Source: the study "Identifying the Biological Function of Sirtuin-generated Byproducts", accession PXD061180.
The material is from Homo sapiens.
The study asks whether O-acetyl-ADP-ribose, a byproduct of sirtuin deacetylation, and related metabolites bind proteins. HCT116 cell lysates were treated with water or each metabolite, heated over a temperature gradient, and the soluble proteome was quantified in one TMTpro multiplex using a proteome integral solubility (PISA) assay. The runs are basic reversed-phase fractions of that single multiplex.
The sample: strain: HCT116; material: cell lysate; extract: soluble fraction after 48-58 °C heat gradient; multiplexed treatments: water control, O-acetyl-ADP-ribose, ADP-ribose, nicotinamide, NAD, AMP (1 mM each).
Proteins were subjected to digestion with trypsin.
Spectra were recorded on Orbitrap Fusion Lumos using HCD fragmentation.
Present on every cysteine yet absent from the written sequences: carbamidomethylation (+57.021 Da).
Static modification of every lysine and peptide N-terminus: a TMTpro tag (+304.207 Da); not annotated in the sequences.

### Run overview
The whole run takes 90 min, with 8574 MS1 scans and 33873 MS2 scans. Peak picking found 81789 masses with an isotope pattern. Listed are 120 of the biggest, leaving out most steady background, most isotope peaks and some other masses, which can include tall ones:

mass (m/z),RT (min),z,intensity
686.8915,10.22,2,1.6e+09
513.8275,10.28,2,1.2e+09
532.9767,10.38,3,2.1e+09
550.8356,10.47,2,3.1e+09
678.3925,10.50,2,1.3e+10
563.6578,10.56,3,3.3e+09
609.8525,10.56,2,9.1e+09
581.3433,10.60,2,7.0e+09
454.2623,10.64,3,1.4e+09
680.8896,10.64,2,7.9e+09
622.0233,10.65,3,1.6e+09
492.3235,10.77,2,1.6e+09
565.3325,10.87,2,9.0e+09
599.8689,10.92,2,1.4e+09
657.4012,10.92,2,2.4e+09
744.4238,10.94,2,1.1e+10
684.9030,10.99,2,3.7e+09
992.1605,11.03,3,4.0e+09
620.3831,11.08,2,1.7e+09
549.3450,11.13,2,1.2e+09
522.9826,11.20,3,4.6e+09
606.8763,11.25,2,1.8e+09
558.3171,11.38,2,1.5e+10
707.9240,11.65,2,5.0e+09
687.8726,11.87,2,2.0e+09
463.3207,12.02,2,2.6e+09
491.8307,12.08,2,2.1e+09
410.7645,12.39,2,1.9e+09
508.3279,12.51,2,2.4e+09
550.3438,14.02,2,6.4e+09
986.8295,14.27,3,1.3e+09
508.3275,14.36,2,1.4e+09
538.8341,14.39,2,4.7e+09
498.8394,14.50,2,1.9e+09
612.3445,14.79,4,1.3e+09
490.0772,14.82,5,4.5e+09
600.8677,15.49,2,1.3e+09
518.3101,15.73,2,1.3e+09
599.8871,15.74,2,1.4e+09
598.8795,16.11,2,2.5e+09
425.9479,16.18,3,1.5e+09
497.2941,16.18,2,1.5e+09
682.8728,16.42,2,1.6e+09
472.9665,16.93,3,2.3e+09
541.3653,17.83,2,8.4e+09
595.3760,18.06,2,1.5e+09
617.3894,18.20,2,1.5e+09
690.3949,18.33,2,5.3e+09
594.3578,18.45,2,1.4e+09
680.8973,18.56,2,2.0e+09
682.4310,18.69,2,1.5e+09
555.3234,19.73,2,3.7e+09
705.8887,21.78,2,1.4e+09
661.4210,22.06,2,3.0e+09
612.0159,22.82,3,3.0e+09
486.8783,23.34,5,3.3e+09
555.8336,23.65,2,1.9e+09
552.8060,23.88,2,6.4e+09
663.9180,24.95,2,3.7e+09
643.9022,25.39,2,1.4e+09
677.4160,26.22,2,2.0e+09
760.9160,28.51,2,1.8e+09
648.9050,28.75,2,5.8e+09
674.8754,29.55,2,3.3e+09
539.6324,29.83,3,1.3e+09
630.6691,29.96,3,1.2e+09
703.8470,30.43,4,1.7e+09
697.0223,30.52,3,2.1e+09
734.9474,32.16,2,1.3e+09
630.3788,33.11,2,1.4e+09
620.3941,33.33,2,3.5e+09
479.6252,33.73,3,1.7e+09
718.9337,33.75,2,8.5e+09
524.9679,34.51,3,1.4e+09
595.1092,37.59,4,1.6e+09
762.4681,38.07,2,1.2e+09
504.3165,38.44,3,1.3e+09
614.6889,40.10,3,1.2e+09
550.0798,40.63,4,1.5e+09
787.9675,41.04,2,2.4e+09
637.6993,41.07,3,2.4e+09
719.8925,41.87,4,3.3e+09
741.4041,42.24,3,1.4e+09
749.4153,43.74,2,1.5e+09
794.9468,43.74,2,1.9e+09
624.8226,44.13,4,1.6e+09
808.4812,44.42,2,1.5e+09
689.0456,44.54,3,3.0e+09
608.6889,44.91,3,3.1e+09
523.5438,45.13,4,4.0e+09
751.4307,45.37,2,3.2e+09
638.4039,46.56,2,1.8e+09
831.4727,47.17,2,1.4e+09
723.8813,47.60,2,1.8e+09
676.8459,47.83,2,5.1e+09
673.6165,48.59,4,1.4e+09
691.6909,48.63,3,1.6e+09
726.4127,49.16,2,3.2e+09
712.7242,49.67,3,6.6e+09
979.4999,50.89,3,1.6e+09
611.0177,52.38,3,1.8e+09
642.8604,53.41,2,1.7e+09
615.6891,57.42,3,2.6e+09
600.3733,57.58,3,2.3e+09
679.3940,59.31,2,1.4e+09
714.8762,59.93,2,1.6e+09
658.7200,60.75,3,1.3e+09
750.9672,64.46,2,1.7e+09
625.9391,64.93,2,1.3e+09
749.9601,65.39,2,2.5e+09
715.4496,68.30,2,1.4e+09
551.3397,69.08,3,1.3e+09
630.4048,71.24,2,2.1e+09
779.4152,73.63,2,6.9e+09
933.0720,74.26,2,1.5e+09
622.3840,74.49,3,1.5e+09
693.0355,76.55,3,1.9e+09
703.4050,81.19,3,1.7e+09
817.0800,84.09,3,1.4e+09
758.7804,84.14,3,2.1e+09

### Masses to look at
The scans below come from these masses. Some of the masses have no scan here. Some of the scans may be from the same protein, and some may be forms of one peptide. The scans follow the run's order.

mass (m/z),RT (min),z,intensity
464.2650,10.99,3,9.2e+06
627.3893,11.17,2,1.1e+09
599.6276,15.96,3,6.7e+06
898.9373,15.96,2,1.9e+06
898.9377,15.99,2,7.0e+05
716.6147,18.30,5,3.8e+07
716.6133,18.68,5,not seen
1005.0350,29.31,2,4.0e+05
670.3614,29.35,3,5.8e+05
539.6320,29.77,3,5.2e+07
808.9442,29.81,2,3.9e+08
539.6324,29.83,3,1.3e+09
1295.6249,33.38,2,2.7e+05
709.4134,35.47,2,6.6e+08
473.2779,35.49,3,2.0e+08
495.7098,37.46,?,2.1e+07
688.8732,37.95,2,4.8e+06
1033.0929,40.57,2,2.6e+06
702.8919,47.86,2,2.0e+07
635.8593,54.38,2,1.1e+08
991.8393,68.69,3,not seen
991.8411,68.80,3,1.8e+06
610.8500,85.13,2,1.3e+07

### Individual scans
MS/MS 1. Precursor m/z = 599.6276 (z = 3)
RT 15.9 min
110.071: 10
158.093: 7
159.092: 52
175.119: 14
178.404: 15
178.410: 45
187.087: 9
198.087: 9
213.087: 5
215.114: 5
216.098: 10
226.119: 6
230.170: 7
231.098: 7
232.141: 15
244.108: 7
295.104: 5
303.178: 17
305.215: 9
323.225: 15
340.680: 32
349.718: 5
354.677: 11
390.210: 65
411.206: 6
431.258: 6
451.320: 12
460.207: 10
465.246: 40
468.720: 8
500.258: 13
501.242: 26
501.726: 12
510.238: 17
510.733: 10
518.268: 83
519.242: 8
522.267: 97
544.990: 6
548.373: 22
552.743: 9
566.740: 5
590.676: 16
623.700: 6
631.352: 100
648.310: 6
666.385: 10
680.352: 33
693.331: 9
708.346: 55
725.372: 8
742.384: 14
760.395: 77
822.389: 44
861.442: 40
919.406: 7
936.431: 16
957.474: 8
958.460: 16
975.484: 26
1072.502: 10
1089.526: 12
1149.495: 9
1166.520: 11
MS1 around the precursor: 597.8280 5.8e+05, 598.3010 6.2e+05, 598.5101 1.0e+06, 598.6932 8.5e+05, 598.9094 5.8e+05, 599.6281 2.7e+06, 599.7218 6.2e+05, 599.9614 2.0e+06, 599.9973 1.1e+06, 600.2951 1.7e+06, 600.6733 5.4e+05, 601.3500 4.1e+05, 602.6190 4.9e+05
Proposed sequence: CGWNNTEIQSAGR 0.99
Source protein: Zinc finger protein ZPR1 (ZPR1, O75312)
Peak labels: {"y6": 631.35, "b2": 522.27, "y5": 518.27, "y7": 760.40, "y4": 390.21, "b3": 708.35, "W immonium": 159.09, "b4": 822.39, "y8": 861.44, "b1": 465.25, "a3": 680.35, "y9": 975.48, "y5-NH3": 501.24, "y3": 303.18, "y9-NH3": 958.46, "b5": 936.43, "y2": 232.14, "y1": 175.12, "y7-H2O": 742.38, "y5-H2O": 500.26, "y10": 1089.53, "b7": 1166.52, "y10-NH3": 1072.50, "NT internal": 216.10, "whole tag": 305.22, "b7-NH3": 1149.50, "NT-H2O internal": 198.09, "y9-H2O": 957.47, "b5-NH3": 919.41, "TE internal": 231.10, "GW internal": 244.11, "y1-NH3": 158.09, "y2-NH3": 215.11, "TE-H2O internal": 213.09}

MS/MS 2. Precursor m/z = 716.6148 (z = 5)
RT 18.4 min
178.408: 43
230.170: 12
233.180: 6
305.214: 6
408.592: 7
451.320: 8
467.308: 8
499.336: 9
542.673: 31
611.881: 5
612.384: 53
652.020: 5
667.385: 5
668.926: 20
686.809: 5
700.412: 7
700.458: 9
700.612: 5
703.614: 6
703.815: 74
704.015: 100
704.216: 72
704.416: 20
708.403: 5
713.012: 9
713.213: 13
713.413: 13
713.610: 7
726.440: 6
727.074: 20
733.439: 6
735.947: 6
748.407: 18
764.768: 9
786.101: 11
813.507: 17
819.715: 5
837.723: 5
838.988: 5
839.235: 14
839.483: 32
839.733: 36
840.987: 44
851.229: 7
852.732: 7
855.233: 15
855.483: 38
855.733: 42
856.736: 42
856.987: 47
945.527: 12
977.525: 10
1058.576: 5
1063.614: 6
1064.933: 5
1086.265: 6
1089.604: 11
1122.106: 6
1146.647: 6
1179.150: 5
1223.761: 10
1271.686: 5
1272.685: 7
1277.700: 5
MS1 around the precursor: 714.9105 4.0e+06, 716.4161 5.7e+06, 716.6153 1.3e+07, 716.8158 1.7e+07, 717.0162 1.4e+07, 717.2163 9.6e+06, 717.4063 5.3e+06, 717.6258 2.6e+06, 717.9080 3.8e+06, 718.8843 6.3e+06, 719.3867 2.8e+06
Proposed sequence: KETKPEPM(+15.99)EEDLPENKK 0.99
Source protein: Stress-induced-phosphoprotein 1 (STIP1, P31948)
Peak labels: {"precursor-CH4SO^5 13C": 704.02, "precursor-CH4SO^5": 703.82, "precursor-CH4SO^5 13C2": 704.22, "y5^2": 612.38, "y9^2": 855.48, "b6^3": 542.67, "precursor-CH4SO^5 13C3": 704.42, "y6^2": 668.93, "b11^3": 748.41, "b6^2": 813.51, "precursor-NH3^5": 713.21, "precursor-NH3^5 13C": 713.41, "y11-CH4SO^2": 945.53, "b12^3": 786.10, "y5": 1223.76, "y11^2": 977.53, "precursor-H2O^5": 713.01, "b4^2": 700.46, "y3^2": 499.34, "b4^3": 467.31, "y1": 451.32, "precursor-NH3^5 13C2": 713.61, "y5^3": 408.59, "b11^2": 1122.11, "y7^2": 726.44, "whole tag": 305.21, "y11^3": 652.02}

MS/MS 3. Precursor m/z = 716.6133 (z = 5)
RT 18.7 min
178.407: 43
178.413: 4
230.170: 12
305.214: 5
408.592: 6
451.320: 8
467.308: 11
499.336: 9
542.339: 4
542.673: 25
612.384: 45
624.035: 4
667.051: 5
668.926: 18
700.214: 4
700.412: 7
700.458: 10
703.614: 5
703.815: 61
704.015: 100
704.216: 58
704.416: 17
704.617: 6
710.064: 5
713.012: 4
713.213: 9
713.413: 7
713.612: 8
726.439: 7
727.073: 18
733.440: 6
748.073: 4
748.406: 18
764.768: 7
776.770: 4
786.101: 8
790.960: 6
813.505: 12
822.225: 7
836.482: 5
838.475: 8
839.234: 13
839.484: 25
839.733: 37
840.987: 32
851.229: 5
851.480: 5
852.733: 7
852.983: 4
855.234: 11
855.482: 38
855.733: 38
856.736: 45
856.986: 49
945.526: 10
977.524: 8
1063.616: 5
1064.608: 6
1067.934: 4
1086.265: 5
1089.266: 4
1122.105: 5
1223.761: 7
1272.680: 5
Same precursor as scan 2 and at about the same time. Shared peaks include scan 2's y3^2, y5, y5^2, y5^3, y6^2, y7^2, y9^2 and y11^2.
Proposed sequence: KETKPEPM(+15.99)EEDLPENKK 0.99
Source protein: Stress-induced-phosphoprotein 1 (STIP1, P31948)
Peak labels: {"precursor-CH4SO^5 13C": 704.02, "precursor-CH4SO^5": 703.82, "precursor-CH4SO^5 13C2": 704.22, "y5^2": 612.38, "y9^2": 855.48, "b6^3": 542.67, "y6^2": 668.93, "b11^3": 748.41, "precursor-CH4SO^5 13C3": 704.42, "b6^2": 813.51, "b4^3": 467.31, "b4^2": 700.46, "y11-CH4SO^2": 945.53, "precursor-NH3^5": 713.21, "y3^2": 499.34, "b12^3": 786.10, "y1": 451.32, "precursor-NH3^5 13C2": 713.61, "y11^2": 977.52, "y7^2": 726.44, "y5": 1223.76, "precursor-NH3^5 13C": 713.41, "y5^3": 408.59, "y8^2": 790.96, "b10^3": 710.06, "whole tag": 305.21, "b9^3": 667.05, "b11^2": 1122.11, "precursor-H2O^5": 713.01, "b8^3": 624.04}

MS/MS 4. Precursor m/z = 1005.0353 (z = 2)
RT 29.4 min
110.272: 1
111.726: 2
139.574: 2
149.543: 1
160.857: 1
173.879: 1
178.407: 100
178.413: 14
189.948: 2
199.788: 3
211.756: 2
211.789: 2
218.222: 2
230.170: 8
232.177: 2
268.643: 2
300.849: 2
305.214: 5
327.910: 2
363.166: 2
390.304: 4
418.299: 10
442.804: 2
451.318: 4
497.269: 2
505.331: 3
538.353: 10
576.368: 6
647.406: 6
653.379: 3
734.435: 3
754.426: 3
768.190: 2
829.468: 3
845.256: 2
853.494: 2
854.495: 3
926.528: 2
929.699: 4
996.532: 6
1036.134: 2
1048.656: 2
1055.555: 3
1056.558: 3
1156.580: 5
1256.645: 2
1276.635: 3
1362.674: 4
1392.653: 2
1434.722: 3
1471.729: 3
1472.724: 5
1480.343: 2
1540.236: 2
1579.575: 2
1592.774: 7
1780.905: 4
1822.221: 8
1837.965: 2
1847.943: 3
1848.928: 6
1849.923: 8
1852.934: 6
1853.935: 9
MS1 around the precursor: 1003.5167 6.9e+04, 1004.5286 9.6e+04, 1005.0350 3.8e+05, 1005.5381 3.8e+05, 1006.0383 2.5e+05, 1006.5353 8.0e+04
Proposed sequence: LSAASGYSDVTDSK 0.99
Source protein: Putative postmeiotic segregation increased 2-like protein 11 (PMS2P11, Q13670)
Peak labels: {"b1": 418.30, "y2": 538.35, "precursor-NH3^2": 996.53, "b3": 576.37, "b4": 647.41, "whole tag": 305.21, "b9": 1156.58, "b12 13C": 1472.72, "y1": 451.32, "a1": 390.30, "y10": 1362.67, "b5": 734.44, "y7 13C": 1056.56, "b12": 1471.73, "y7": 1055.56, "y4": 754.43, "y3": 653.38, "b2": 505.33, "y5": 853.49}

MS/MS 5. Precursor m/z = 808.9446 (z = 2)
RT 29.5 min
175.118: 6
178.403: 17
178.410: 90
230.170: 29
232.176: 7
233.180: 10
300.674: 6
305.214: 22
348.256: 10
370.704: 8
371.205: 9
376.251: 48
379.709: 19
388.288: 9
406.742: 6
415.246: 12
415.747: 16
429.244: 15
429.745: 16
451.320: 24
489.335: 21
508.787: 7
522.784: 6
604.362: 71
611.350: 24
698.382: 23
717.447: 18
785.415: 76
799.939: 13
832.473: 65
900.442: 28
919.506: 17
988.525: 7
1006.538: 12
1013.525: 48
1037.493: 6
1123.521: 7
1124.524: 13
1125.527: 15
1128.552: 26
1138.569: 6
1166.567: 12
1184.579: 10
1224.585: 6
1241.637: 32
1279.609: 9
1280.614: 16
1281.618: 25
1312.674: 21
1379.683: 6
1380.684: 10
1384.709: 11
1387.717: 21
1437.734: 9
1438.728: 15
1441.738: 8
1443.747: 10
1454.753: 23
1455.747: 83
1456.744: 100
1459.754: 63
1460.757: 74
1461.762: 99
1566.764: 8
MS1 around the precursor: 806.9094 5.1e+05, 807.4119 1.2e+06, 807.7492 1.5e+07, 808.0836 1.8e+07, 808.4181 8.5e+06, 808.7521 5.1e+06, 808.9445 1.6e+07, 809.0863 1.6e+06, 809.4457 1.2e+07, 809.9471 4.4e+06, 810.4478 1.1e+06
Proposed sequence: ALDLDSSCK 0.99
Source protein: Stress-induced-phosphoprotein 1 (STIP1, P31948)
Peak labels: {"y4": 785.42, "b3": 604.36, "b5": 832.47, "b1": 376.25, "y6": 1013.53, "y8": 1241.64, "y5": 900.44, "y7": 1128.55, "y1": 451.32, "y2": 611.35, "y3": 698.38, "whole tag": 305.21, "b2": 489.34, "b4": 717.45, "b6": 919.51, "precursor-H2O^2": 799.94, "b7": 1006.54, "b8": 1166.57, "a1": 348.26, "b7-H2O": 988.53, "a8": 1138.57}

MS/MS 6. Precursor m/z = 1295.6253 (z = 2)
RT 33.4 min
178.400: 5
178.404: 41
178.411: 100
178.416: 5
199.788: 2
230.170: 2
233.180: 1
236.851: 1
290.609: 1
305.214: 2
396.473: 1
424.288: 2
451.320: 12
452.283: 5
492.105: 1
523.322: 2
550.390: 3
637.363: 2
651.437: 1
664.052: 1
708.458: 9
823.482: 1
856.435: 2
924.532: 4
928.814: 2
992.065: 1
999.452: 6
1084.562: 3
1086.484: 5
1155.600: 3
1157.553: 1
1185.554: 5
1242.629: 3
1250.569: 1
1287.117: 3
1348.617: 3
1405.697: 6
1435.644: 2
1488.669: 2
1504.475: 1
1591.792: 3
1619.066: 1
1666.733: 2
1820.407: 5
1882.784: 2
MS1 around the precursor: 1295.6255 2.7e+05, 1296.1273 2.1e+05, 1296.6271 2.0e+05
Proposed sequence: FANSCDSVYSACTDGTVK 0.99
Source protein: WD repeat-containing protein 89 (WDR89, Q96FK6)
Peak labels: {"y1": 451.32, "y4": 708.46, "y10": 1405.70, "b6": 999.45, "b7": 1086.48, "b8": 1185.55, "b1": 452.28, "y6": 924.53, "y9": 1242.63, "y7": 1084.56, "y8": 1155.60, "precursor-NH3^2": 1287.12, "y12": 1591.79, "b9": 1348.62, "y2": 550.39, "a1": 424.29, "b10": 1435.64, "b14": 1882.78, "whole tag": 305.21, "b3": 637.36, "b11-H2O": 1488.67, "b2": 523.32, "y3": 651.44, "y5": 823.48, "a8": 1157.55}

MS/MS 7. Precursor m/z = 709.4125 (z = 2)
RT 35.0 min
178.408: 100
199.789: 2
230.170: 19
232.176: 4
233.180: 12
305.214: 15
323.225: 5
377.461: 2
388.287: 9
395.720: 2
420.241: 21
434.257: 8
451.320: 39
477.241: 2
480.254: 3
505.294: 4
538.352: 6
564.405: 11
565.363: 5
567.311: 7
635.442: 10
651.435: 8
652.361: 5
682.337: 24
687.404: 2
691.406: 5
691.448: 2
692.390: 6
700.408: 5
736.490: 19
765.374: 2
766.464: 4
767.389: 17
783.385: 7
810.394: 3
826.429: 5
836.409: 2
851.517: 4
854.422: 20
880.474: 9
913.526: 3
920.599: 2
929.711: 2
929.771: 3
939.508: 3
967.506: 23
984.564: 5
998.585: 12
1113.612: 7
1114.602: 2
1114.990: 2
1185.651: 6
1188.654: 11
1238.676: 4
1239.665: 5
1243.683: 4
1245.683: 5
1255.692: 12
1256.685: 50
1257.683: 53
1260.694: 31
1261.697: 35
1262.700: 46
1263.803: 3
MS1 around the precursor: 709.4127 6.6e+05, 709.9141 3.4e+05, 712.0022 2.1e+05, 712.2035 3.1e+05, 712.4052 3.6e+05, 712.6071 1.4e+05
Proposed sequence: DFDTALK 0.99
Source protein: Stress-induced-phosphoprotein 1 (STIP1, P31948)
Peak labels: {"y1": 451.32, "b3": 682.34, "b6": 967.51, "b1": 420.24, "b5": 854.42, "y4": 736.49, "whole tag": 305.21, "y6": 998.59, "y2": 564.41, "y3": 635.44, "b4": 783.39, "b2": 567.31, "precursor-H2O^2": 700.41, "a5": 826.43, "y5": 851.52, "a6": 939.51, "b5-H2O": 836.41, "b4-H2O": 765.37}

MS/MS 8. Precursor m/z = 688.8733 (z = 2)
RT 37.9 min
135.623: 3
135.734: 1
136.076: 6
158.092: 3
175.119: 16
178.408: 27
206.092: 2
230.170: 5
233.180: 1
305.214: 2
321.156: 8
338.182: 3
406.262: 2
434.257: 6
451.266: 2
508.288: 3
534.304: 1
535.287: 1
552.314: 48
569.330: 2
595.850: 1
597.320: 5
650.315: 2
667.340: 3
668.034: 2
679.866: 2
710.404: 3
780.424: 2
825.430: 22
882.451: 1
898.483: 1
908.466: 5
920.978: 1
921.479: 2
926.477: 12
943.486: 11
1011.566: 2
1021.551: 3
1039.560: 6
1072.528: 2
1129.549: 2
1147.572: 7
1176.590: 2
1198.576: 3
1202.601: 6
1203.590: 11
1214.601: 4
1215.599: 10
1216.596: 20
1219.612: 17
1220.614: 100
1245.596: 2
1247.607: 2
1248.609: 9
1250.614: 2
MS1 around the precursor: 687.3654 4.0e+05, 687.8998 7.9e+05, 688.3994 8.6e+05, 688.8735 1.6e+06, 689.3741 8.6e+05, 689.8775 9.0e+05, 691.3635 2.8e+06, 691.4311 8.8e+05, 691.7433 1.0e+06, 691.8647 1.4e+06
Proposed sequence: EYLDTLYR 0.99
Source protein: Eukaryotic translation initiation factor 3 subunit E (EIF3E, P60228)
Peak labels: {"y4": 552.31, "b4": 825.43, "y1": 175.12, "b5": 926.48, "y7": 943.49, "y2-NH3": 321.16, "b6": 1039.56, "Y immonium": 136.08, "b1": 434.26, "b2": 597.32, "b5-H2O": 908.47, "b3": 710.40, "b6-H2O": 1021.55, "y2": 338.18, "y5": 667.34, "y1-NH3": 158.09, "precursor-H2O^2": 679.87, "a1": 406.26, "whole tag": 305.21, "a2": 569.33, "a6": 1011.57, "y3": 451.27, "y6": 780.42, "y5-NH3": 650.32, "y4-NH3": 535.29, "y4-H2O": 534.30, "a5": 898.48}

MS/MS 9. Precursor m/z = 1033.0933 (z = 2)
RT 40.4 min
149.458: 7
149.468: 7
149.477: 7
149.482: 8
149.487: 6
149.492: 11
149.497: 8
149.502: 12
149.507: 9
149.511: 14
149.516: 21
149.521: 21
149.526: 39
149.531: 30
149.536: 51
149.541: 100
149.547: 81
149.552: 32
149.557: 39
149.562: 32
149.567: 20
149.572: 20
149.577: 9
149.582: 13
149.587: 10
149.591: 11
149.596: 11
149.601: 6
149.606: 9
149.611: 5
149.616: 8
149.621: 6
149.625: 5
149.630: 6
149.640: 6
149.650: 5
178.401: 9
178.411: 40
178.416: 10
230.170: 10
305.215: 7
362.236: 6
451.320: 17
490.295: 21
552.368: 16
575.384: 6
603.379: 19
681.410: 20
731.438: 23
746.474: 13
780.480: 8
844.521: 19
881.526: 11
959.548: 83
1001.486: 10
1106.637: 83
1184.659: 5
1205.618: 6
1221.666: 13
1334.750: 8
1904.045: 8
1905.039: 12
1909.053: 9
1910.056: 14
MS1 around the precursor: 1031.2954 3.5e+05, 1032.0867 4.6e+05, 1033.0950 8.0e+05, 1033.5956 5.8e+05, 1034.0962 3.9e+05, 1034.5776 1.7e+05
Proposed sequence: GQIQLDPQTVETK 0.99
Source protein: Active breakpoint cluster region-related protein (ABR, Q12979)
Peak labels: {"y7": 1106.64, "b6": 959.55, "b4": 731.44, "b2": 490.30, "y3": 681.41, "b3": 603.38, "b5": 844.52, "y1": 451.32, "y2": 552.37, "y8": 1221.67, "y5": 881.53, "y4": 780.48, "y9": 1334.75, "whole tag": 305.22, "a3": 575.38, "b1": 362.24, "b8": 1184.66}

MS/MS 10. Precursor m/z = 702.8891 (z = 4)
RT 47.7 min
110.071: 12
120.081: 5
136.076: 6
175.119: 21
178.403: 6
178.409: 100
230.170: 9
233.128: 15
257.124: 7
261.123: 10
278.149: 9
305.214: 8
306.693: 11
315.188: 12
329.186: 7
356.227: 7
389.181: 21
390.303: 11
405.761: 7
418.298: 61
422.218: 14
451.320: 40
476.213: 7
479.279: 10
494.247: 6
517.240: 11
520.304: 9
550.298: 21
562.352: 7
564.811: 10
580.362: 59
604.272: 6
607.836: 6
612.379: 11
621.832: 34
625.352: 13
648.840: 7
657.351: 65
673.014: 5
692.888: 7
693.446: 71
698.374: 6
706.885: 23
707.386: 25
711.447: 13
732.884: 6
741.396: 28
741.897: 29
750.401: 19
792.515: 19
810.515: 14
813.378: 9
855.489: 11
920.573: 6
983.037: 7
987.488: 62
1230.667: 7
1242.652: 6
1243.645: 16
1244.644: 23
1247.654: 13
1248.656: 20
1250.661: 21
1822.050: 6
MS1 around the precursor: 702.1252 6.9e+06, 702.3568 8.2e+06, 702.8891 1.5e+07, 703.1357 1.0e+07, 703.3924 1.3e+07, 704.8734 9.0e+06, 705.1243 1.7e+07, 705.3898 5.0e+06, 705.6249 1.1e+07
Proposed sequence: LGHVVM(+15.99)GNNAVSPYQQVIEK via the M+1 peak 0.98
Source protein: Eukaryotic translation initiation factor 3 subunit E (EIF3E, P60228)
Peak labels: {"y3": 693.45, "b10^2": 657.35, "b1": 418.30, "y2": 580.36, "y1": 451.32, "b9^2": 621.83, "b12-H2O^2 13C": 741.90, "b12-H2O^2": 741.40, "b11^2 13C": 707.39, "b11^2": 706.89, "b9 13C2": 1244.64, "PYQ internal": 389.18, "b12^2": 750.40, "y4": 792.52, "b9 13C": 1243.65, "PY-CO internal": 233.13, "b5": 810.52, "b4": 711.45, "H immonium": 110.07, "a1": 390.30, "b3": 612.38, "PYQQ internal": 517.24, "b3^2": 306.69, "PY internal": 261.12, "b6^2": 479.28, "b8^2": 564.81, "whole tag": 305.21, "b10-NH3^2": 648.84, "SPYQ internal": 476.21, "b4^2": 356.23, "b5^2": 405.76, "y2-H2O": 562.35, "QQ internal": 257.12, "y5": 920.57, "b9": 1242.65, "Y immonium": 136.08}

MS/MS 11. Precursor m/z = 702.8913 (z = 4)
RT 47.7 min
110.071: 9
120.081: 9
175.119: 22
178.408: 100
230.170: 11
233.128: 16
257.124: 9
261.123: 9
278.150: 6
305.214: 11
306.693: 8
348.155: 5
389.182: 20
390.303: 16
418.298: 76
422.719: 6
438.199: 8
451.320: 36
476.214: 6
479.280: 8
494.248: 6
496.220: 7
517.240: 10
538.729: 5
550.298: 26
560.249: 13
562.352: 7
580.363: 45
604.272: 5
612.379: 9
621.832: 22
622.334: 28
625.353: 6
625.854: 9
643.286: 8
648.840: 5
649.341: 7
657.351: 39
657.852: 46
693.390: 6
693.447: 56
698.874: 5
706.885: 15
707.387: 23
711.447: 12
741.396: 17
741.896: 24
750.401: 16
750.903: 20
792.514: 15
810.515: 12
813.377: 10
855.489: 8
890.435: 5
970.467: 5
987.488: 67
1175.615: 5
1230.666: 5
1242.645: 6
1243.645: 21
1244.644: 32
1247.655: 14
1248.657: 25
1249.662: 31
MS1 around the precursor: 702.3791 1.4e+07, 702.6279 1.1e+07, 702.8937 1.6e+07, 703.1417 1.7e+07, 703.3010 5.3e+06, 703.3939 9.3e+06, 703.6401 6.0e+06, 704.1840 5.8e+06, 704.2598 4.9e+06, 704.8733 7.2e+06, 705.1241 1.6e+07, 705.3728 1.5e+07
Proposed sequence: LGHVVM(+15.99)GNNAVSPYQQVIEK via the M+1 peak 0.99
Source protein: Eukaryotic translation initiation factor 3 subunit E (EIF3E, P60228)
Peak labels: {"b1": 418.30, "y3": 693.45, "b10^2 13C": 657.85, "y2": 580.36, "b10^2": 657.35, "y1": 451.32, "b9^2 13C": 622.33, "b12-H2O^2 13C": 741.90, "b11^2 13C": 707.39, "b9^2": 621.83, "PYQ internal": 389.18, "b12^2 13C": 750.90, "b12-H2O^2": 741.40, "b12^2": 750.40, "a1": 390.30, "b11^2": 706.89, "y4": 792.51, "b5": 810.52, "b4": 711.45, "whole tag": 305.21, "PYQQ internal": 517.24, "b3": 612.38, "H immonium": 110.07, "b3^2": 306.69, "b6^2": 479.28, "b10-NH3^2 13C": 649.34, "y2-H2O": 562.35, "SPYQ internal": 476.21, "b10-NH3^2": 648.84, "SPY internal": 348.16}

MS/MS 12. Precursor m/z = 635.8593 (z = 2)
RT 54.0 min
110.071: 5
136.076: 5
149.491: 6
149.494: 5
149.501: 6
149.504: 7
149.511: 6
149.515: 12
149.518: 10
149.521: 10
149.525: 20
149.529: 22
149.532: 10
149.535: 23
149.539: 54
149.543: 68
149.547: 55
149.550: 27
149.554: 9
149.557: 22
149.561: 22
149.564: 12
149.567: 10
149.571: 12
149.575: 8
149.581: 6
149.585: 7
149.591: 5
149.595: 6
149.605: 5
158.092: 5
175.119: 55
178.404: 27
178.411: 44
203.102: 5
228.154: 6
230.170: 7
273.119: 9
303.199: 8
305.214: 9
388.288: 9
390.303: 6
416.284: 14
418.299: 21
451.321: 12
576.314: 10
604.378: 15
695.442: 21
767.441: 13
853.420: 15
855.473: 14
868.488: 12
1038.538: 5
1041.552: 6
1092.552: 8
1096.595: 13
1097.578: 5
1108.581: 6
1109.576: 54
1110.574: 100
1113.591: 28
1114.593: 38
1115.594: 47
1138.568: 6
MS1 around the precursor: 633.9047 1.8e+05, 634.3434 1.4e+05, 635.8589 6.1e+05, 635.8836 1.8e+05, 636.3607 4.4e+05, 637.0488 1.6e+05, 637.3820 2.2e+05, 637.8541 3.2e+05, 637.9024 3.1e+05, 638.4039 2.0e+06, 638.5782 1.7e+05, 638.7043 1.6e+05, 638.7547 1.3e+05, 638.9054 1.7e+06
Proposed sequence: LWYTLDR 0.90
Source protein: NADH-cytochrome b5 reductase 3 (CYB5R3, P00387) (or a close relative)
Peak labels: {"y1": 175.12, "b1": 418.30, "y6": 853.42, "b2": 604.38, "b3": 767.44, "b6": 1096.60, "b4": 868.49, "y2-NH3": 273.12, "whole tag": 305.21, "a1": 390.30, "Y immonium": 136.08, "y1-NH3": 158.09}

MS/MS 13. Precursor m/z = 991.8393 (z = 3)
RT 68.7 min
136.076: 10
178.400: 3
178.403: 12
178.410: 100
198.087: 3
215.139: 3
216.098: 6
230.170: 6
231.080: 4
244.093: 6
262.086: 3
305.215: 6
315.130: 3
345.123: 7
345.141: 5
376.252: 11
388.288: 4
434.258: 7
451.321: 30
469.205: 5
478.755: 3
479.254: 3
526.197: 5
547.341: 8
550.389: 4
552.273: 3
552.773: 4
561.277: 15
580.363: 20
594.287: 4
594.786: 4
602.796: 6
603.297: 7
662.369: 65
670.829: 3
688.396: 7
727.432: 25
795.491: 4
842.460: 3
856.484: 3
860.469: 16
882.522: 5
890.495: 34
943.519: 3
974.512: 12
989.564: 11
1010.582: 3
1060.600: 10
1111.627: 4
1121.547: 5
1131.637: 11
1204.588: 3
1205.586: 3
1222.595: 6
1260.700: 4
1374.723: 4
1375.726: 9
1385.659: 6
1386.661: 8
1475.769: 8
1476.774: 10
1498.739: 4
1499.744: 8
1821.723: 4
Proposed sequence: ELDPTNM(+15.99)TYITNQ(+0.98)AAVYFEK 0.50; else ELDPTNM(+15.99)TYITN(+0.98)QAAVYFEK 0.50
Localization is not certain.
Source protein: Stress-induced-phosphoprotein 1 (STIP1, P31948)
Peak labels, taking the likeliest candidate: {"b3": 662.37, "y4": 890.50, "y1": 451.32, "y3": 727.43, "y2": 580.36, "b5": 860.47, "b6": 974.51, "y7": 1131.64, "y5": 989.56, "Y immonium": 136.08, "y6": 1060.60, "y10 13C": 1476.77, "b9 13C": 1386.66, "y10": 1475.77, "b2": 547.34, "b1": 434.26, "b8": 1222.60, "whole tag": 305.22, "b9": 1385.66, "NQ(+0.98) internal": 244.09, "TN internal": 216.10, "NM(+15.99)TY internal": 526.20, "b7": 1121.55, "TNQ(+0.98) internal": 345.14, "b10": 1498.74, "y9": 1374.72, "b8-H2O 13C": 1205.59, "IT internal": 215.14, "NQ(+0.98)A internal": 315.13, "b8-H2O": 1204.59, "TN-H2O internal": 198.09, "NM(+15.99) internal": 262.09, "b5-H2O": 842.46}

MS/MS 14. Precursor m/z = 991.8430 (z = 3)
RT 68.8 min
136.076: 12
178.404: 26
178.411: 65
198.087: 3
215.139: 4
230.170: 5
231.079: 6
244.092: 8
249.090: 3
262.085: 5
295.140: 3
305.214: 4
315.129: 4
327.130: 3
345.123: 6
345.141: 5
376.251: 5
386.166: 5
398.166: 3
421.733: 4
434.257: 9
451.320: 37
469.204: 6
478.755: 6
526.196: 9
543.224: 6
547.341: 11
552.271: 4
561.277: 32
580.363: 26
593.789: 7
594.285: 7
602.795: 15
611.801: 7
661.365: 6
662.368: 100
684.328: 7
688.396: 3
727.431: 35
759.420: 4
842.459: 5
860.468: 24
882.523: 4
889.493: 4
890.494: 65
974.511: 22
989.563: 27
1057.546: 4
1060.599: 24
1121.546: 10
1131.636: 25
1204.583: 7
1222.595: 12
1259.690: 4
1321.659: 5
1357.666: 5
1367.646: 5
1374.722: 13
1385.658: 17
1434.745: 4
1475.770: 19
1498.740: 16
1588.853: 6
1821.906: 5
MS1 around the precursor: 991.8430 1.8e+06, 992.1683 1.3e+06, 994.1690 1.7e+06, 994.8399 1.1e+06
Proposed sequence: ELDPTNM(+15.99)TYITN(+0.98)QAAVYFEK 0.90; else ELDPTNM(+15.99)TYITNQ(+0.98)AAVYFEK 0.05
Localization is not certain.
Source protein: Stress-induced-phosphoprotein 1 (STIP1, P31948)
Peak labels, taking the likeliest candidate: {"b3": 662.37, "y4": 890.49, "y1": 451.32, "y3": 727.43, "y5": 989.56, "y2": 580.36, "y7": 1131.64, "y6": 1060.60, "b5": 860.47, "b6": 974.51, "y10": 1475.77, "b9": 1385.66, "b10": 1498.74, "y9": 1374.72, "b8": 1222.60, "Y immonium": 136.08, "b2": 547.34, "b7": 1121.55, "b1": 434.26, "NM(+15.99)TY internal": 526.20, "N(+0.98)Q internal": 244.09, "b8-H2O": 1204.58, "M(+15.99)T-H2O internal": 231.08, "y11": 1588.85, "TN(+0.98)Q internal": 345.14, "b9-CH4SO": 1321.66, "N(+0.98)QAA internal": 386.17, "b9-H2O": 1367.65, "b5-H2O": 842.46, "a9": 1357.67, "NM(+15.99) internal": 262.09, "N(+0.98)QA internal": 315.13, "y8": 1259.69, "whole tag": 305.21, "b10-CH4SO": 1434.75, "IT internal": 215.14, "b4": 759.42, "b7-CH4SO": 1057.55, "TN(+0.98)Q-H2O internal": 327.13, "M(+15.99)T internal": 249.09}

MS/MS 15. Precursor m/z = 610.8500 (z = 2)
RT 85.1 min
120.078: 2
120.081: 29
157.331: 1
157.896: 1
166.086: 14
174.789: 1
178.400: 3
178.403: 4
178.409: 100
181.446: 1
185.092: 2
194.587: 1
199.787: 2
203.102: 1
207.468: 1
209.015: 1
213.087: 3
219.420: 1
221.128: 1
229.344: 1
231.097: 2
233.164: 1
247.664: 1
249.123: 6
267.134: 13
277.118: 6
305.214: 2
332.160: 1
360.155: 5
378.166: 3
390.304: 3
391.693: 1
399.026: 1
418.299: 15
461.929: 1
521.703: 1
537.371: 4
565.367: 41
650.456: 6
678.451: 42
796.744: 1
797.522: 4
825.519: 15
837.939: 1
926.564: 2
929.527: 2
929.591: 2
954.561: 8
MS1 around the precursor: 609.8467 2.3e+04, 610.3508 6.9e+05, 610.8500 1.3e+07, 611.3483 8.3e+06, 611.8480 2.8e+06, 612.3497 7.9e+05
Proposed sequence: LFIFETF 0.99
Source protein: Eukaryotic translation initiation factor 3 subunit E (EIF3E, P60228)
Peak labels: {"b3": 678.45, "b2": 565.37, "F immonium": 120.08, "b1": 418.30, "b4": 825.52, "y1": 166.09, "y2": 267.13, "b5": 954.56, "FE internal": 277.12, "a3": 650.46, "y2-H2O": 249.12, "a4": 797.52, "a2": 537.37, "y3-H2O": 378.17, "ET-H2O internal": 213.09, "a1": 390.30, "whole tag": 305.21, "ET internal": 231.10, "a5": 926.56, "ET-CO internal": 203.10}

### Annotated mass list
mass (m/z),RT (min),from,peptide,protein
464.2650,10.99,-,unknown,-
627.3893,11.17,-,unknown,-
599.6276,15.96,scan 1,CGWNNTEIQSAGR,ZPR1
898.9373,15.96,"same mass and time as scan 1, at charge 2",CGWNNTEIQSAGR,ZPR1
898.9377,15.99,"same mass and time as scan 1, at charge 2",CGWNNTEIQSAGR,ZPR1
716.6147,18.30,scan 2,KETKPEPM(+15.99)EEDLPENKK,STIP1
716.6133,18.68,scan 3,KETKPEPM(+15.99)EEDLPENKK,STIP1
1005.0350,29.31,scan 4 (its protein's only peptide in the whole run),LSAASGYSDVTDSK,PMS2P11 (rests on one peptide)
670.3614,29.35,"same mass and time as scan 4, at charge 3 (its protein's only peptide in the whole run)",LSAASGYSDVTDSK,PMS2P11 (rests on one peptide)
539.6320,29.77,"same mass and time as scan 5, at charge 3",ALDLDSSCK,STIP1
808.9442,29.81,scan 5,ALDLDSSCK,STIP1
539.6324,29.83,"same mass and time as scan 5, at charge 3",ALDLDSSCK,STIP1
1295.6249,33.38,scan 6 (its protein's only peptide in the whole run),FANSCDSVYSACTDGTVK,WDR89 (rests on one peptide)
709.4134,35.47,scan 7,DFDTALK,STIP1
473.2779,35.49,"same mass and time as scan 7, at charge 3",DFDTALK,STIP1
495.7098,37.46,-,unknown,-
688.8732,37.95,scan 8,EYLDTLYR,EIF3E
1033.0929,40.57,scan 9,GQIQLDPQTVETK,ABR
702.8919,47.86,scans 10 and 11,LGHVVM(+15.99)GNNAVSPYQQVIEK via the M+1 peak,EIF3E
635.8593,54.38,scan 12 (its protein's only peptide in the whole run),LWYTLDR,CYB5R3 (or a close relative) (rests on one peptide)
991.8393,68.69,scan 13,ELDPTNM(+15.99)TYITNQ(+0.98)AAVYFEK (site uncertain),STIP1
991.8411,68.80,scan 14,ELDPTNM(+15.99)TYITN(+0.98)QAAVYFEK (site uncertain),STIP1
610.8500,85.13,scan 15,LFIFETF,EIF3E

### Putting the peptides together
- Scans 2, 3, 5, 7, 13 and 14: 4 peptides of Stress-induced-phosphoprotein 1 (STIP1, P31948). These scans cover residues 207-223, 240-246, 253-272 and 454-462 of its 543 residues.
- Scans 8, 10, 11 and 15: 3 peptides of Eukaryotic translation initiation factor 3 subunit E (EIF3E, P60228). These scans cover residues 126-133, 338-344 and 388-407 of its 445 residues.